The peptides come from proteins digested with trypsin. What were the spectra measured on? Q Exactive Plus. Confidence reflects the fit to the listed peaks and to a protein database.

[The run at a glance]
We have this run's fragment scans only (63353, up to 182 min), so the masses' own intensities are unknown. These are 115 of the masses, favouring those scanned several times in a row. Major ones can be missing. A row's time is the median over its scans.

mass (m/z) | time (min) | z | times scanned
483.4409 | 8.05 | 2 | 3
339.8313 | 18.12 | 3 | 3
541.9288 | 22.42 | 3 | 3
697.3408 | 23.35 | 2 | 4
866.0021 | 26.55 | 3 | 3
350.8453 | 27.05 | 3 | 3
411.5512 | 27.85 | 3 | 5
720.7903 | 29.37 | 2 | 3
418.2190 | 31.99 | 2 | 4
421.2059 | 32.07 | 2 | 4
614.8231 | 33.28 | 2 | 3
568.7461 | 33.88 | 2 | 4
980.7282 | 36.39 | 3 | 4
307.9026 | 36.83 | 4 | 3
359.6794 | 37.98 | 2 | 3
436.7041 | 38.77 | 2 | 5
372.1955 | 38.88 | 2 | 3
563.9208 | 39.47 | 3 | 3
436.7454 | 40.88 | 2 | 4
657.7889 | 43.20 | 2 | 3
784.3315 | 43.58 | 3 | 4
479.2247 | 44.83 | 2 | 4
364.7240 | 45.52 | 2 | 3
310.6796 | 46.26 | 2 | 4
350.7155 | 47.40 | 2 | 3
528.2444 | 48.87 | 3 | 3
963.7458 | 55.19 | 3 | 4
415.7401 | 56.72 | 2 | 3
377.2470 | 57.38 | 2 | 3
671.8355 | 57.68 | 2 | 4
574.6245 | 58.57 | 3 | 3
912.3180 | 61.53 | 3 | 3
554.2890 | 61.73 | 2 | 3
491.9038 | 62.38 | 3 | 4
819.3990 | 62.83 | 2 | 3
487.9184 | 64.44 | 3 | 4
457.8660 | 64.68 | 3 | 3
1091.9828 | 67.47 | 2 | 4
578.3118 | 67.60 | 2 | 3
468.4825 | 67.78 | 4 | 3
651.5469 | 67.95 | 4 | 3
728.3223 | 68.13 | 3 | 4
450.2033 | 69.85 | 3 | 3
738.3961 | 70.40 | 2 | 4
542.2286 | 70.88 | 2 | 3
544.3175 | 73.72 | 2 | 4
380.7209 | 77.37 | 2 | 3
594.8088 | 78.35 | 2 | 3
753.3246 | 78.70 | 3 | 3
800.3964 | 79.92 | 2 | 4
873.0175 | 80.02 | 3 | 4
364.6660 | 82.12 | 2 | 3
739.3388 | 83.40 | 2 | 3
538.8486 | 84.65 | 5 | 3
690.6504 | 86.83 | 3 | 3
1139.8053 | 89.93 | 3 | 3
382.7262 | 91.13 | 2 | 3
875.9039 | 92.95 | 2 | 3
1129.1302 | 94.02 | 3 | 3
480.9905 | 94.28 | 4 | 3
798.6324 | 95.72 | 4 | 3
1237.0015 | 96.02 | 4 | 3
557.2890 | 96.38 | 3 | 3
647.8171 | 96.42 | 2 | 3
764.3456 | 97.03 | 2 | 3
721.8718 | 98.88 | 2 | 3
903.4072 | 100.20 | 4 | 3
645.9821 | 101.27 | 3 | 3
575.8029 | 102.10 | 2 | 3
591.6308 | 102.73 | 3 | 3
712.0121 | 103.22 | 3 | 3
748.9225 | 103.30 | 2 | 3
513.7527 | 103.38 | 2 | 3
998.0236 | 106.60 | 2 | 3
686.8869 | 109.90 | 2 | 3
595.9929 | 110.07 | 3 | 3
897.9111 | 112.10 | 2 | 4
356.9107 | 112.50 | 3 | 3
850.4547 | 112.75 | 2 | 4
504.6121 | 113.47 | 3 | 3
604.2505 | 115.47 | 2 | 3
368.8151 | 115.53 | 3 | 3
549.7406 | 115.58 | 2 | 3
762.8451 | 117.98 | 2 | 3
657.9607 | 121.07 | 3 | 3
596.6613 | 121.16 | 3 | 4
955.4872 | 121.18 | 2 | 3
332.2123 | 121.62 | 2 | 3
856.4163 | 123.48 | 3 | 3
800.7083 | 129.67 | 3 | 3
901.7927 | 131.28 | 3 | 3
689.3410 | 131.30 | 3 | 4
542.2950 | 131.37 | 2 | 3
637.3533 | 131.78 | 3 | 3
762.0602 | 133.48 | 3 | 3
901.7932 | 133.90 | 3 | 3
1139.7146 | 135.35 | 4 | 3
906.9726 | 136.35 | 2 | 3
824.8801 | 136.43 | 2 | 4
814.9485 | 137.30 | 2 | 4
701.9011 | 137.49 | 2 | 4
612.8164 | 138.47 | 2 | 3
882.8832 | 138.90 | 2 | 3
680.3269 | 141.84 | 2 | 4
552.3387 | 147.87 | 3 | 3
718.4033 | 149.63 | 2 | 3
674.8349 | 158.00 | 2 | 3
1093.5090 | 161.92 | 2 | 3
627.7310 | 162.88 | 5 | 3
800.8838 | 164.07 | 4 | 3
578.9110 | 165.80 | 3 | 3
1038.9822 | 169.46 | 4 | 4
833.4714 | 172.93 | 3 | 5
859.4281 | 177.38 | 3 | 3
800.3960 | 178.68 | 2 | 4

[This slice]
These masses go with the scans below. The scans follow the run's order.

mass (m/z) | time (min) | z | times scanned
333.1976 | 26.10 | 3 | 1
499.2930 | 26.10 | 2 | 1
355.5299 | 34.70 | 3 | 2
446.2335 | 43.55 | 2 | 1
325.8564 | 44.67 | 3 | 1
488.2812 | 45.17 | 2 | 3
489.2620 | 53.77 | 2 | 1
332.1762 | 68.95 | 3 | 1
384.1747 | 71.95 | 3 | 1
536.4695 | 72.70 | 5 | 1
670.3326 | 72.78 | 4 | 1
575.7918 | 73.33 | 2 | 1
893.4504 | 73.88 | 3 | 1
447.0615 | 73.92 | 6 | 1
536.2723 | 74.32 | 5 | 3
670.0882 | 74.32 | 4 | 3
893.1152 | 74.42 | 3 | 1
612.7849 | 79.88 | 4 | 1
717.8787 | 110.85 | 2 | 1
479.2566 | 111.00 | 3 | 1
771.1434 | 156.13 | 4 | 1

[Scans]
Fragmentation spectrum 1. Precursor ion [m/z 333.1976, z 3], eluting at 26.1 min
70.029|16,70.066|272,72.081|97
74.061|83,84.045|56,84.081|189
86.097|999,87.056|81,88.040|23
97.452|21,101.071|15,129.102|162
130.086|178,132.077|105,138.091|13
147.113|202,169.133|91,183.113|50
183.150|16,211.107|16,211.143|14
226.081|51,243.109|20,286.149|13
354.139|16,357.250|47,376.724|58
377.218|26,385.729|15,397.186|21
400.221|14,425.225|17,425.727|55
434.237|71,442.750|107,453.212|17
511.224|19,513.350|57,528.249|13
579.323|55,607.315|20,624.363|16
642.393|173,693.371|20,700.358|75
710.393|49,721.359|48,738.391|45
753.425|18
Best candidate: LNQERPIK (prob. 0.99)
Peak labels:
86.097	imm(L/I)
70.066	imm(P)
147.113	y1
84.081	imm(K-NH3)
130.086	y1-NH3
642.393	y5
129.102	y1-H2O
442.750	y7^2+
74.061	y1^2+
87.056	imm(N)
434.237	y7-NH3^2+
376.724	y6-H2O^2+
513.350	y4
84.045	imm(E-H2O)
710.393	a6
721.359	b6-NH3
357.250	y3
738.391	b6
377.218	y6-NH3^2+
243.109	int NQ
753.425	y6-NH3
211.107	b2-NH3
183.150	int PI-CO
101.071	imm(Q)
385.729	y6^2+
211.143	int PI
528.249	int NQER
286.149	int ER

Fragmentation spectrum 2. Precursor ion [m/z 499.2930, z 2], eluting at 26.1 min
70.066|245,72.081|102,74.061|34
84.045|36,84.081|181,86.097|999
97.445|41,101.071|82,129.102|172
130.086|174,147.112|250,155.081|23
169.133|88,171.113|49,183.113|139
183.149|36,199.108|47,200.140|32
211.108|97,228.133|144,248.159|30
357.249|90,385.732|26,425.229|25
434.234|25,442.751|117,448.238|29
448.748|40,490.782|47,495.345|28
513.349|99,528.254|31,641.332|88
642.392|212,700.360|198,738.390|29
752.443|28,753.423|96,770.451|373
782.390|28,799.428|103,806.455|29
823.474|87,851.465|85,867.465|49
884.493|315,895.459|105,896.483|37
The same neutral mass as scan 1, in a different charge state and at about the same time. Recurring here: that scan's b6, y1, y3, y4, y5, y6^2+ and y7^2+.
Best candidate: LNQERPIK (prob. 0.99)
Peak labels:
86.097	imm(L/I)
770.451	y6
884.493	y7
147.112	y1
70.066	imm(P)
642.392	y5
84.081	imm(K-NH3)
130.086	y1-NH3
129.102	y1-H2O
228.133	b2
442.751	y7^2+
513.349	y4
211.108	b2-NH3
753.423	y6-NH3
357.249	y3
641.332	b5
823.474	a7
851.465	b7
101.071	imm(Q)
867.465	y7-NH3
490.782	precursor-NH3^2+
84.045	imm(E-H2O)
200.140	a2
528.254	int NQER
738.390	b6
752.443	y6-H2O
385.732	y6^2+
434.234	y7-NH3^2+

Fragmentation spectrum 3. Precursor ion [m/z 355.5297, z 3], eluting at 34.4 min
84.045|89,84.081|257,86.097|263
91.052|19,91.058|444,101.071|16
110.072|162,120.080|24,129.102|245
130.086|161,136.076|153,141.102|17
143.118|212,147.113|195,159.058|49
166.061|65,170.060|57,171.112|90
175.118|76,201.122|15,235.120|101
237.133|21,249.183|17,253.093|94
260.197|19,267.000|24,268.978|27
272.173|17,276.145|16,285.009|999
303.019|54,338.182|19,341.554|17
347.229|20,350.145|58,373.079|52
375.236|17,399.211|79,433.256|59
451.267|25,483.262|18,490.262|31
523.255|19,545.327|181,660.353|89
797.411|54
Best candidate: VAPHDPTSLK (prob. 0.99)
Peak labels:
86.097	imm(L/I)
84.081	imm(K-NH3)
129.102	y1-H2O
143.118	a2
147.113	y1
545.327	y5
110.072	imm(H)
130.086	y1-NH3
171.112	b2
660.353	y6
399.211	y7^2+
350.145	int PHD
797.411	y7
347.229	y3
260.197	y2
483.262	y9^2+

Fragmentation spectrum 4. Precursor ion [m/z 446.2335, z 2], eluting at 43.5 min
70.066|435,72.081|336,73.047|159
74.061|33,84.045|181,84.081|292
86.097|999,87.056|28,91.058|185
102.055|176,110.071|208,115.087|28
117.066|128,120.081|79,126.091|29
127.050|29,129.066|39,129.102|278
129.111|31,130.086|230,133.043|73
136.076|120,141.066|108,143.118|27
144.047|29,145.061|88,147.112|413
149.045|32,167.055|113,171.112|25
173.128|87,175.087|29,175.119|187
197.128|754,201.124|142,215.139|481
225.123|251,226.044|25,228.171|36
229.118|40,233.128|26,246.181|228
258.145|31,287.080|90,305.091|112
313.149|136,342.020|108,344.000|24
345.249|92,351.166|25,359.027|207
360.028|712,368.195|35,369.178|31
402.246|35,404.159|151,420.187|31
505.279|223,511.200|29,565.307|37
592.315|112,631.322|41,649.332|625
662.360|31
Best candidate: ELGSC[Carbamidomethyl]VVK (prob. 0.99)
Peak labels:
86.097	imm(L/I)
649.332	y6
215.139	a2
147.112	y1
72.081	imm(V)
84.081	imm(K-NH3)
129.102	y1-H2O
225.123	b2-H2O
130.086	y1-NH3
246.181	y2
505.279	y4
84.045	imm(E-H2O)
102.055	a1
404.159	int GSC[Carbamidomethyl]V
117.066	int GS-CO
592.315	y5
305.091	int GSC[Carbamidomethyl]
345.249	y3
287.080	int GSC[Carbamidomethyl]-H2O
145.061	int GS
133.043	imm(C(cam))
631.322	y6-H2O
228.171	y2-H2O
258.145	int LGS
369.178	b4-H2O
127.050	int GS-H2O
143.118	int LG-CO
171.112	int LG

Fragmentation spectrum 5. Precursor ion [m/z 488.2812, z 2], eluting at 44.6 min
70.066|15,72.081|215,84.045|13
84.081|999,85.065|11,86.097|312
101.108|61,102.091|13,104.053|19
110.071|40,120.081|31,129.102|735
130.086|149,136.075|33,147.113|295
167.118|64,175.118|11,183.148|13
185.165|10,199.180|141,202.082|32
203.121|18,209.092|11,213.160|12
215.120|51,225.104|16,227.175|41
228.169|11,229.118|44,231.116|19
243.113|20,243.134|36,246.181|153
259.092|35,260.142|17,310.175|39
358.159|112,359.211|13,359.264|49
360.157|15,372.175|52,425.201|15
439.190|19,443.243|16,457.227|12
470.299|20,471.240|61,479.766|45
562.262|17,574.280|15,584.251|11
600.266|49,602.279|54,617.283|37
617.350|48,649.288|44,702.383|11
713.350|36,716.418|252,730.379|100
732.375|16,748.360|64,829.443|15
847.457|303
Best candidate: KMVEEIVK (prob. 0.99)
Peak labels:
84.081	imm(K-NH3)
129.102	y1-H2O
86.097	imm(L/I)
847.457	y7
147.113	y1
716.418	y6
72.081	imm(V)
246.181	y2
130.086	y1-NH3
358.159	int VEE
730.379	b6
101.108	a1
372.175	int EEI
359.264	y3
600.266	b5-NH3
617.350	y5
479.766	precursor-NH3^2+
229.118	int VE
243.134	int EI
713.350	b6-NH3
259.092	int EE
243.113	b2-NH3
470.299	y4-H2O
104.053	imm(M)
231.116	int MV
203.121	int MV-CO
260.142	b2
360.157	int MVE
829.443	b7
359.211	b3
84.045	imm(E-H2O)
213.160	int IV
702.383	a6
228.169	y2-H2O
185.165	int IV-CO

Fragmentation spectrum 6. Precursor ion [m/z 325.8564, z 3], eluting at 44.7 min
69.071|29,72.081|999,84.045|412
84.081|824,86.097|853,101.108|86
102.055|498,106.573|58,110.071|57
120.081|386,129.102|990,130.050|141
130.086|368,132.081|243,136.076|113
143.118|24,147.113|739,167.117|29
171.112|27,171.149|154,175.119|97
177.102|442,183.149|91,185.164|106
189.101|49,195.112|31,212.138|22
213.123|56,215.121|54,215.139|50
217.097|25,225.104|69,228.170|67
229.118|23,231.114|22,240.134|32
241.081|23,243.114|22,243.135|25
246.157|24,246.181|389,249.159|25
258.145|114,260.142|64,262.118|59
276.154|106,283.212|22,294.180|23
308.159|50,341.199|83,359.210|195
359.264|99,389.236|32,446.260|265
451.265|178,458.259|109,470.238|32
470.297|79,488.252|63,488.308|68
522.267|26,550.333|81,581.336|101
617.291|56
Same neutral mass as scan 5, in a different charge state and at about the same time. The peaks in common include that scan's b2, b3, y1, y2 and y3.
Best candidate: KMVEEIVK (prob. 0.99)
Peak labels:
72.081	imm(V)
129.102	y1-H2O
86.097	imm(L/I)
84.081	imm(K-NH3)
147.113	y1
102.055	imm(E)
84.045	imm(E-H2O)
246.181	y2
130.086	y1-NH3
359.210	b3
359.264	y3
101.108	a1
341.199	b3-H2O
470.297	y4-H2O
488.308	y4
228.170	y2-H2O
260.142	b2
488.252	b4
617.291	b5
470.238	b4-H2O
243.114	b2-NH3

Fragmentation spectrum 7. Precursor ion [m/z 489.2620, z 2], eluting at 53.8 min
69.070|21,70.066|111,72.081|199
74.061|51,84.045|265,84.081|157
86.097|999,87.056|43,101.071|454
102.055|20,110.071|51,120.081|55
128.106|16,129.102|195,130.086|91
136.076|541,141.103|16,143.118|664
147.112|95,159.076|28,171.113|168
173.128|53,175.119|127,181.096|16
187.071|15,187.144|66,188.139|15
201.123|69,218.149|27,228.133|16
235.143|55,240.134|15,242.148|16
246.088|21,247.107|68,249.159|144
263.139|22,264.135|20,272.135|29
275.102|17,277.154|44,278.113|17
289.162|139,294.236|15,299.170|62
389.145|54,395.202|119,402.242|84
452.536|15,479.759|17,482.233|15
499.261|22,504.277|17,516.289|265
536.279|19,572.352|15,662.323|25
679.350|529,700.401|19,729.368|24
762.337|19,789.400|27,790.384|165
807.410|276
Best candidate: GLQYNINR (prob. 0.99)
Peak labels:
86.097	imm(L/I)
143.118	a2
136.076	imm(Y)
679.350	y5
101.071	imm(Q)
807.410	y6
84.045	imm(Q-NH3)
516.289	y4
171.113	b2
790.384	y6-NH3
289.162	y2
175.119	y1
402.242	y3
299.170	b3
87.056	imm(N)
272.135	y2-NH3
662.323	y5-NH3
499.261	y4-NH3
278.113	int YN
242.148	int LQ
228.133	int NI

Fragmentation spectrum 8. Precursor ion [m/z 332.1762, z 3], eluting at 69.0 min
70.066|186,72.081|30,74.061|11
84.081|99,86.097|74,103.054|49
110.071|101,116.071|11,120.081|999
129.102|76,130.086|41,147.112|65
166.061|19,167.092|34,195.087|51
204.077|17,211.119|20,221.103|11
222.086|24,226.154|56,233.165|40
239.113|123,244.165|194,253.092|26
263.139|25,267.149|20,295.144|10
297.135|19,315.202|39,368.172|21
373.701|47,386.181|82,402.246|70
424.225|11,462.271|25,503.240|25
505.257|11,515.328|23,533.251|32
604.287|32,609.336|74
Best candidate: FTHFFAPK (prob. 0.99)
Peak labels:
120.081	imm(F)
244.165	y2
70.066	imm(P)
239.113	int TH
110.071	imm(H)
84.081	imm(K-NH3)
386.181	b3
129.102	y1-H2O
609.336	y5
147.112	y1
226.154	y2-H2O
373.701	y6^2+
130.086	y1-NH3
315.202	y3
533.251	b4
462.271	y4
503.240	int HFFA
368.172	b3-H2O
267.149	int FF-CO
211.119	int TH-CO
74.061	y1^2+
221.103	int TH-H2O
505.257	a4
424.225	y7^2+
295.144	int FF

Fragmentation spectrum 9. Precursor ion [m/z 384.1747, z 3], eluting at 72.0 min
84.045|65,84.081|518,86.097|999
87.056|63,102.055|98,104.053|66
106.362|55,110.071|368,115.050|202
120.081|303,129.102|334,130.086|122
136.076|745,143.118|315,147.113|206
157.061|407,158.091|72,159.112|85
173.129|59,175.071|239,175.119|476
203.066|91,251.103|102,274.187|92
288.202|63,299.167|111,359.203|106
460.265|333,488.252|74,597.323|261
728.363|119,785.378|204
Best candidate: SDYGMHWVR (prob. 0.99)
Peak labels:
136.076	imm(Y)
175.119	y1
110.071	imm(H)
460.265	y3
597.323	y4
175.071	a2
785.378	y6
728.363	y5
299.167	y4^2+
274.187	y2
203.066	b2
158.091	y1-NH3
104.053	imm(M)

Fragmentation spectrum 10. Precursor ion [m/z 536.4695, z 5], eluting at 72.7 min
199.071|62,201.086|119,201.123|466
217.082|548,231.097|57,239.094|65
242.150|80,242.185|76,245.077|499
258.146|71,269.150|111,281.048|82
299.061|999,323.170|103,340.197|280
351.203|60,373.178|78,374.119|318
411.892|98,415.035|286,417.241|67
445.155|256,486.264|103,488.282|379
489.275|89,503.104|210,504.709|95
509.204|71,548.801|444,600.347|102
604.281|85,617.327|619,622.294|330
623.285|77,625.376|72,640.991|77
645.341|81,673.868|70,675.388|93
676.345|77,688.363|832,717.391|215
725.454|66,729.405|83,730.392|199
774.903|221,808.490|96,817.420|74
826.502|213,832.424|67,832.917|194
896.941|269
Best candidate: SLDEEAIKEDN[Deamidated]SIHWERPQKPR (prob. 0.90)
Peak labels:
617.327	y9^2+
201.123	b2
548.801	y8^2+
374.119	int DEE
896.941	y14^2+
445.155	int DEEA
774.903	y12^2+
717.391	y11^2+
411.892	y9^3+
640.991	y15^3+
623.285	b11^2+
625.376	y5
673.868	y10^2+
832.424	y13^2+

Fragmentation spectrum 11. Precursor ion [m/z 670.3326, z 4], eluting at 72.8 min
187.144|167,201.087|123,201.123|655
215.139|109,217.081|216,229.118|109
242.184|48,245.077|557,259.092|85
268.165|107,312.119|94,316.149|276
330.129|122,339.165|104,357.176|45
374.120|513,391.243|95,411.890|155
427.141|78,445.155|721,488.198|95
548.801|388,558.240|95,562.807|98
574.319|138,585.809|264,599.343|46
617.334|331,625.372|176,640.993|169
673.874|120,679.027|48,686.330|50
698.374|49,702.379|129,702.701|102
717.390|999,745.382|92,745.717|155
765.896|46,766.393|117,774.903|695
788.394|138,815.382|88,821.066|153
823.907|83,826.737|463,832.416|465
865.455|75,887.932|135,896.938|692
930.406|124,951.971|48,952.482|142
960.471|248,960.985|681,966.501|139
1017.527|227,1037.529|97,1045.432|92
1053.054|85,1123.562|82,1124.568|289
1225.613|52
The same neutral mass as scan 10, at another charge and at about the same time. Recurring here: that scan's y9^2+, y9^3+, y10^2+, y11^2+, y12^2+, y13^2+, y14^2+ and y15^3+.
Best candidate: SLDEEAIKEDN[Deamidated]SIHWERPQKPR (prob. 0.99)
Peak labels:
717.390	y11^2+
445.155	int DEEA
774.903	y12^2+
896.938	y14^2+
960.985	y15^2+
201.123	b2
245.077	int DE
374.120	int DEE
832.416	y13^2+
826.737	y20^3+
548.801	y8^2+
617.334	y9^2+
316.149	b3
1017.527	y16^2+
217.081	int DE-CO
625.372	y5
640.993	y15^3+
411.890	y9^3+
745.717	y18^3+ 13C
788.394	y19^3+
887.932	y14-H2O^2+
201.087	int EA
330.129	int EEA
673.874	y10^2+
766.393	y12-NH3^2+
229.118	int LD
488.198	int KEDN[Deamidated]
391.243	y6^2+
312.119	int EEA-H2O
745.382	y18^3+
259.092	int EE
1053.054	y17^2+
823.907	y13-NH3^2+
242.184	int IK
765.896	y12-H2O^2+

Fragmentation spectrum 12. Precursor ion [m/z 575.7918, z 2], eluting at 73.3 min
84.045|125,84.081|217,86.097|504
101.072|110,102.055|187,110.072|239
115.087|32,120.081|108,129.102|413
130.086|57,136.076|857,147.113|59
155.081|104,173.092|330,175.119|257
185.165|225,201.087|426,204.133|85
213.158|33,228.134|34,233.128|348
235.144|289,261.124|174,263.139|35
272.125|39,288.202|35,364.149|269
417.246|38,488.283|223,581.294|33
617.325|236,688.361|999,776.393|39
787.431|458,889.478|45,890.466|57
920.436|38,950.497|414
Best candidate: AEYVAEALER (prob. 0.99)
Peak labels:
688.361	y6
136.076	imm(Y)
86.097	imm(L/I)
787.431	y7
201.087	b2
950.497	y8
173.092	a2
235.144	int YV-CO
364.149	b3
175.119	y1
617.325	y5
488.283	y4
102.055	imm(E)
84.045	imm(E-H2O)
272.125	int AEA
417.246	y3
263.139	int YV

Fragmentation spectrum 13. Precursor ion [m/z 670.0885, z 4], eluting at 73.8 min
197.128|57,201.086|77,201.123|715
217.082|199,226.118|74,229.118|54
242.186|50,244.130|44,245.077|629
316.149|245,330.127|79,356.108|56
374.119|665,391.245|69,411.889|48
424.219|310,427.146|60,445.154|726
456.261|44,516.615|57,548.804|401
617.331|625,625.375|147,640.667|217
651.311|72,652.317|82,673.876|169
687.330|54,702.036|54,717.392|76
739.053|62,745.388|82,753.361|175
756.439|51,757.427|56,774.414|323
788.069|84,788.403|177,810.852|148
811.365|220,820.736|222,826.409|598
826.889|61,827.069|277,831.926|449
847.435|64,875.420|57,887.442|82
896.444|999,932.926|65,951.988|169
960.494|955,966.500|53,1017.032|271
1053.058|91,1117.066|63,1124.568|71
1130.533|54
Relative to scan 11, this peptide measures about 0.98 Da lighter. The peaks in common include that scan's b3, y5, y6^2+, y8^2+, y9^2+, y9^3+, y10^2+ and y11^2+. Shifted by that mass, divided by the ion's charge: that scan's y12^2+ to 774.414, y13^2+ to 831.926, y14^2+ to 896.444, y15^2+ to 960.494, y15^3+ to 640.667.
Best candidate: SLDEEAIKEDNSIHWERPQKPR (prob. 0.99)
Peak labels:
896.444	y14^2+
960.494	y15^2+
445.154	int DEEA
201.123	b2
374.119	int DEE
245.077	int DE
617.331	y9^2+
826.409	y20^3+
831.926	y13^2+
548.804	y8^2+
774.414	y12^2+
1017.032	y16^2+
316.149	b3
640.667	y15^3+
217.082	int DE-CO
788.403	y19^3+ 13C
951.988	y15-NH3^2+
673.876	y10^2+
625.375	y5
788.069	y19^3+
887.442	y14-H2O^2+
330.127	int EEA
201.086	int EA
717.392	y11^2+
226.118	int PQ
391.245	y6^2+
1117.066	y18^2+
875.420	b15-H2O^2+
516.615	y12^3+
356.108	int DEE-H2O
1130.533	b10
229.118	int LD
702.036	y17^3+
242.186	int IK
411.889	y9^3+

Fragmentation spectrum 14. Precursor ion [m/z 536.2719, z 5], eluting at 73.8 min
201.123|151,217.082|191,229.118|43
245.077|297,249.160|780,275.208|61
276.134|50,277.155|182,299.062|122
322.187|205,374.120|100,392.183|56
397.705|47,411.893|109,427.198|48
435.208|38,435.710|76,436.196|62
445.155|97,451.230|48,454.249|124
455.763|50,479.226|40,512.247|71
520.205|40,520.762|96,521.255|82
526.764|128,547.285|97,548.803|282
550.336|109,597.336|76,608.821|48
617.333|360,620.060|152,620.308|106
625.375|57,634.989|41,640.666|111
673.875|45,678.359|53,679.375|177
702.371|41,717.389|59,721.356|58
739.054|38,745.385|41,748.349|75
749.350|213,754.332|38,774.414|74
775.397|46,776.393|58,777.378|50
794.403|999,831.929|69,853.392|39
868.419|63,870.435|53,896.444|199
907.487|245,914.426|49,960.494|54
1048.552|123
Same neutral mass as scan 13, at another charge and at about the same time. The peaks in common include that scan's y9^3+, y10^2+, y11^2+, y12^2+, y13^2+, y14^2+, y15^2+ and y15^3+.
Best candidate: SLDEEAIKEDNSIHWERPQKPR (prob. 0.99)
Peak labels:
617.333	y9^2+
548.803	y8^2+
896.444	y14^2+
201.123	b2
640.666	y15^3+
411.893	y9^3+
374.120	int DEE
445.155	int DEEA
774.414	y12^2+
831.929	y13^2+
717.389	y11^2+
625.375	y5
960.494	y15^2+
678.359	y16^3+
455.763	y7^2+
608.821	y9-NH3^2+
673.875	y10^2+

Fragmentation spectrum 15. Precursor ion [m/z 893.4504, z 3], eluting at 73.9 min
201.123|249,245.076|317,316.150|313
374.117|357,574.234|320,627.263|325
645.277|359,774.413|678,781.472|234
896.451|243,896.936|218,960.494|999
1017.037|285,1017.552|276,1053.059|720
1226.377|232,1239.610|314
Best candidate: SLDEEAIKEDNSIHWERPQKPR picked at isotope +1 (prob. 0.90)
Peak labels:
960.494	y15^2+
774.413	y12^2+
645.277	b6
374.117	int DEE
627.263	b6-H2O
574.234	b5
245.076	int DE
316.150	b3
1017.037	y16^2+
201.123	b2
896.451	y14^2+
781.472	y6

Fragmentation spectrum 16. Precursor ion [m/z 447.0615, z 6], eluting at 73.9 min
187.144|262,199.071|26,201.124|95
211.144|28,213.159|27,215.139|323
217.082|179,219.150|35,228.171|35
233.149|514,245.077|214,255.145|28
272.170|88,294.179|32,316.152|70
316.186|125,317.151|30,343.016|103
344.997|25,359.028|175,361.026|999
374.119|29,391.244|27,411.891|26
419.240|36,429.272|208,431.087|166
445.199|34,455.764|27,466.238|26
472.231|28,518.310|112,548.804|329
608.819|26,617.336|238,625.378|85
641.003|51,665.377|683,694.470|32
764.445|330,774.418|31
The same neutral mass as scan 13, at another charge and at about the same time. Shared peaks include that scan's b2, b3, y5, y6^2+, y8^2+, y9^2+, y9^3+ and y12^2+.
Best candidate: SLDEEAIKEDNSIHWERPQKPR (prob. 0.90)
Peak labels:
764.445	y6-NH3
548.804	y8^2+
617.336	y9^2+
201.124	b2
272.170	y2
625.378	y5
316.152	b3
445.199	b4
774.418	y12^2+
374.119	int DEE
472.231	int WER
255.145	y2-NH3
391.244	y6^2+
455.764	y7^2+
411.891	y9^3+
608.819	y9-NH3^2+

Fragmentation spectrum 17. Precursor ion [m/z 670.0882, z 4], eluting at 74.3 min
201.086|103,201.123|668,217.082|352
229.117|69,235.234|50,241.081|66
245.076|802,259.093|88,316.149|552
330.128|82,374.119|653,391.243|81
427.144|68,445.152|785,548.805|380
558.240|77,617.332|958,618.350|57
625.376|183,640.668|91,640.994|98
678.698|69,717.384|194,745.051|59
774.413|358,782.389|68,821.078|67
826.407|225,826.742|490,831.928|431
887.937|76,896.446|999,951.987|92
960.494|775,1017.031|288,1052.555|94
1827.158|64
Same neutral mass as scan 14, in a different charge state. The peaks in common include that scan's y8^2+, y9^2+, y11^2+, y12^2+, y13^2+, y14^2+, y15^2+ and y15^3+.
Best candidate: SLDEEAIKEDNSIHWERPQKPR (prob. 0.99)
Peak labels:
896.446	y14^2+
617.332	y9^2+
245.076	int DE
445.152	int DEEA
960.494	y15^2+
201.123	b2
374.119	int DEE
316.149	b3
826.742	y20^3+ 13C
831.928	y13^2+
548.805	y8^2+
774.413	y12^2+
217.082	int DE-CO
1017.031	y16^2+
826.407	y20^3+
717.384	y11^2+
625.376	y5
201.086	int EA
1052.555	y17^2+
951.987	y15-NH3^2+
640.668	y15^3+
259.093	int EE
330.128	int EEA
391.243	y6^2+
887.937	y14-NH3^2+
229.117	int LD
241.081	int EE-H2O
745.051	y18^3+

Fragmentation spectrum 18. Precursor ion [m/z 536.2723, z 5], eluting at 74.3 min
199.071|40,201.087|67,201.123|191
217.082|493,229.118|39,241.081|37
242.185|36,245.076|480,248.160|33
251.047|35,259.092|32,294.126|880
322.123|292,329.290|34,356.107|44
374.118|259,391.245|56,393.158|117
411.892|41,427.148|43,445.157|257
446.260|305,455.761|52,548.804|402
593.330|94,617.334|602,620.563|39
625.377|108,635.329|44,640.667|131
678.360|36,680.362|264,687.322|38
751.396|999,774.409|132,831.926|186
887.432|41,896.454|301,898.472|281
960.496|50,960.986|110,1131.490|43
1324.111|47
Same neutral mass as scan 13, at another charge. The peaks in common include scan 13's y8^2+, y9^2+, y9^3+, y12^2+, y13^2+, y14^2+, y15^2+ and y15^3+.
Best candidate: SLDEEAIKEDNSIHWERPQKPR (prob. 0.99)
Peak labels:
617.334	y9^2+
548.804	y8^2+
896.454	y14^2+
374.118	int DEE
445.157	int DEEA
201.123	b2
831.926	y13^2+
774.409	y12^2+
640.667	y15^3+
625.377	y5
391.245	y6^2+
455.761	y7^2+
960.496	y15^2+
356.107	int DEE-H2O
887.432	y14-H2O^2+
411.892	y9^3+
678.360	y16^3+

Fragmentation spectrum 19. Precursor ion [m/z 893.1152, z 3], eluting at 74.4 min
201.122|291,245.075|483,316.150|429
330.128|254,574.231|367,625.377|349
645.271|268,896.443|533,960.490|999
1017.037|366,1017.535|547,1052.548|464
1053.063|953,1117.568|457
Same neutral mass as scan 17, in a different charge state and at about the same time. Shared peaks include that scan's b2, b3, y5, y14^2+, y15^2+, y16^2+ and y17^2+.
Best candidate: SLDEEAIKEDNSIHWERPQKPR (prob. 0.90)
Peak labels:
960.490	y15^2+
1017.535	y16^2+ 13C
896.443	y14^2+
245.075	int DE
1052.548	y17^2+
316.150	b3
574.231	b5
1017.037	y16^2+
625.377	y5
201.122	b2
645.271	b6
330.128	int EEA

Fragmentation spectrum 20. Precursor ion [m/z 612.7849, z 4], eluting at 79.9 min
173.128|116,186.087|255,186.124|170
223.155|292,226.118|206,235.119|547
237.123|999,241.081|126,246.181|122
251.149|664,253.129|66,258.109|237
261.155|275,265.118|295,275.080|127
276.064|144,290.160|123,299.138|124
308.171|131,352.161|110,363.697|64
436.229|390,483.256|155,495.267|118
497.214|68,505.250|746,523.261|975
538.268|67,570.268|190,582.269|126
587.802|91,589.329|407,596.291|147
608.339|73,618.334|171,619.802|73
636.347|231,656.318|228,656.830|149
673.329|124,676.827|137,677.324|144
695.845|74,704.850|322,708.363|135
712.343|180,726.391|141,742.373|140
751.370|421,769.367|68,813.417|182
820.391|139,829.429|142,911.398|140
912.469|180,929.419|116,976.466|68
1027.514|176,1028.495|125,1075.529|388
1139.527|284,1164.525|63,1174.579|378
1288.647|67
Best candidate: HLGQSLDC[Carbamidomethyl]NANVYM[Oxidation]RPWENK (prob. 0.99)
Peak labels:
523.261	b5
505.250	b5-H2O
251.149	b2
751.370	b7
436.229	b4
1075.529	y8-CH4SO
223.155	a2
1139.527	y8
261.155	y2
186.087	int GQ
636.347	b6
570.268	y8^2+
912.469	y7-CH4SO
712.343	y11^2+
618.334	b6-H2O
677.324	y10^2+ 13C
276.064	int DC[Carbamidomethyl]
829.429	y6
911.398	b8
676.827	y10^2+
308.171	b3
275.080	int C[Carbamidomethyl]N
673.329	y5
290.160	b3-H2O
495.267	a5
587.802	y9-CH4SO^2+
619.802	y9^2+
976.466	y7
769.367	y12^2+
538.268	y8-CH4SO^2+
1288.647	y10-CH4SO
253.129	b5-H2O^2+

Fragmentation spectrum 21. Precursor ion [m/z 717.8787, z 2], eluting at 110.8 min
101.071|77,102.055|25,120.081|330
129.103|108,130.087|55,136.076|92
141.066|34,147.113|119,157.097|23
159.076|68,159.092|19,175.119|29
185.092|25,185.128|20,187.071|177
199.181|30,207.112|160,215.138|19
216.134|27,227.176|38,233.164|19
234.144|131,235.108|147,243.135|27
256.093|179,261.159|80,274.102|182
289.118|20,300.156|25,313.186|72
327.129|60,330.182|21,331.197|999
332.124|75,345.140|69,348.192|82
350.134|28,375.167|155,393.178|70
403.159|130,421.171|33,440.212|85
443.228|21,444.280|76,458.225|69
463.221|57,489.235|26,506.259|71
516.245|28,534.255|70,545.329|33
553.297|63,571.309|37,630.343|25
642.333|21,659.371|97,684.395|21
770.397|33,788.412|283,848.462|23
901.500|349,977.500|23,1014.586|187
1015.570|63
Best candidate: ADSFLLENTLPSK (prob. 0.99)
Peak labels:
331.197	y3
901.500	y8
120.081	imm(F)
788.412	y7
1014.586	y9
274.102	b3
256.093	b3-H2O
187.071	b2
207.112	int SF-CO
235.108	int SF
234.144	y2
403.159	b4-H2O
147.113	y1
129.103	y1-H2O
659.371	y6
348.192	int SFL
261.159	int FL
444.280	y4
332.124	int DSF-H2O
313.186	y3-H2O
506.259	a5
393.178	a4
534.255	b5
458.225	int LENT
345.140	int ENT
159.076	a2
327.129	int ENT-H2O
463.221	int DSFL
130.087	y1-NH3
227.176	int LL
421.171	b4
770.397	y7-H2O
545.329	y5
199.181	int LL-CO
516.245	b5-H2O
350.134	int DSF
243.135	int LE
216.134	y2-H2O
185.092	int PS
102.055	imm(E)
157.097	int PS-CO
330.182	int SFL-H2O
233.164	int FL-CO
215.138	int TL

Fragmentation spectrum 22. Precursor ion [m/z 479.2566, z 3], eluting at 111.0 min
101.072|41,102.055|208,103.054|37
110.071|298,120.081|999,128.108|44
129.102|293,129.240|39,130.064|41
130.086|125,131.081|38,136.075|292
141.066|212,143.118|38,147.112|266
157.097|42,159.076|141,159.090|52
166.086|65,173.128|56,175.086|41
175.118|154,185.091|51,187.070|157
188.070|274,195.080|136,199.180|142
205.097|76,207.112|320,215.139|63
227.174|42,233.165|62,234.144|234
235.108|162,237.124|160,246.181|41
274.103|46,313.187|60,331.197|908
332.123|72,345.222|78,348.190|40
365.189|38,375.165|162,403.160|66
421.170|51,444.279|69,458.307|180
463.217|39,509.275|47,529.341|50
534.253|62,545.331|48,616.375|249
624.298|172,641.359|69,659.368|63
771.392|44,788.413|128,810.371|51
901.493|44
Best candidate: ADSFLLENTLPSK picked at isotope +1 (prob. 0.99)
Peak labels:
120.081	imm(F)
331.197	y3
207.112	int SF-CO
129.102	y1-H2O
147.112	y1
234.144	y2
102.055	imm(E)
235.108	int SF
187.070	b2
199.180	int LL-CO
159.076	a2
788.413	y7
130.086	y1-NH3
641.359	y6-H2O
444.279	y4
403.160	b4-H2O
659.368	y6
215.139	int TL
534.253	b5
313.187	y3-H2O
185.091	int PS
421.170	b4
545.331	y5
274.103	b3
771.392	y7-NH3
901.493	y8
227.174	int LL
157.097	y3-H2O^2+
348.190	int SFL
463.217	int DSFL

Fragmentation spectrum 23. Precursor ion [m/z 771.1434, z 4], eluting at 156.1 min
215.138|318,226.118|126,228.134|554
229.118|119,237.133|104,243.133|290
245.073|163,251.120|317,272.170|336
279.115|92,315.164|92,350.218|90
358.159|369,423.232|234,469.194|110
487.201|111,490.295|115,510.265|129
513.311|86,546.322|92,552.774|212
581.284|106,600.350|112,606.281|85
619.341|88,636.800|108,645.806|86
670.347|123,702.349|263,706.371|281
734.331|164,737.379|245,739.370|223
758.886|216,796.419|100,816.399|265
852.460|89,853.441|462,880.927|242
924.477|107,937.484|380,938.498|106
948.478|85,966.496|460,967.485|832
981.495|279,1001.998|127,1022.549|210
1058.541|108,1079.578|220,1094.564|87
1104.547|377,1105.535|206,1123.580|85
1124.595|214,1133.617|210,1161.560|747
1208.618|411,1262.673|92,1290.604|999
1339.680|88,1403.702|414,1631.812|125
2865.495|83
Best candidate: NLSVVHSTQIEIEDIIEGHNFSETLTR (prob. 0.99)
Peak labels:
1290.604	y11
967.485	y8
1161.560	y10
228.134	b2
853.441	y7
966.496	b9
1403.702	y12
1208.618	b11
937.484	y16^2+
1104.547	y9
358.159	int IED
215.138	int TL
243.133	int IE
706.371	y6
816.399	y14^2+
702.349	y12^2+
880.927	y15^2+
423.232	int SVVH
1079.578	b10
758.886	y13^2+
552.774	y9^2+
1001.998	y17^2+
1631.812	y14
229.118	int DI
490.295	y4
487.201	int EIED
636.800	y11-H2O^2+
1058.541	y18^2+
938.498	a9
581.284	y10^2+
237.133	int VH
315.164	b3
619.341	y5
513.311	b5
645.806	y11^2+
948.478	b9-H2O

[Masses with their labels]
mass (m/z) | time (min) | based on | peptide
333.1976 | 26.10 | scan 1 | LNQERPIK
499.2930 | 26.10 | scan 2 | LNQERPIK
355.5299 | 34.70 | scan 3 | VAPHDPTSLK
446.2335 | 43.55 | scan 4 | ELGSC[Carbamidomethyl]VVK
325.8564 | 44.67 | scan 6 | KMVEEIVK
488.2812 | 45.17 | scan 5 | KMVEEIVK
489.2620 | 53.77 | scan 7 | GLQYNINR
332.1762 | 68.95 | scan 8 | FTHFFAPK
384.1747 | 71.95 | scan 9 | SDYGMHWVR
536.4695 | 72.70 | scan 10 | SLDEEAIKEDN[Deamidated]SIHWERPQKPR
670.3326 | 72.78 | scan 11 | SLDEEAIKEDN[Deamidated]SIHWERPQKPR
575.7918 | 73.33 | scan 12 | AEYVAEALER
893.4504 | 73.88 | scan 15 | SLDEEAIKEDNSIHWERPQKPR picked at isotope +1
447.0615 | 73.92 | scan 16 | SLDEEAIKEDNSIHWERPQKPR
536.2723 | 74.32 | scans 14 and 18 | SLDEEAIKEDNSIHWERPQKPR
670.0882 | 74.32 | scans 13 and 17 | SLDEEAIKEDNSIHWERPQKPR
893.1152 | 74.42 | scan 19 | SLDEEAIKEDNSIHWERPQKPR
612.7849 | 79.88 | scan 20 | HLGQSLDC[Carbamidomethyl]NANVYM[Oxidation]RPWENK
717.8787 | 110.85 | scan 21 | ADSFLLENTLPSK
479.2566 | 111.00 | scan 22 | ADSFLLENTLPSK picked at isotope +1
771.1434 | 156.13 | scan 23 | NLSVVHSTQIEIEDIIEGHNFSETLTR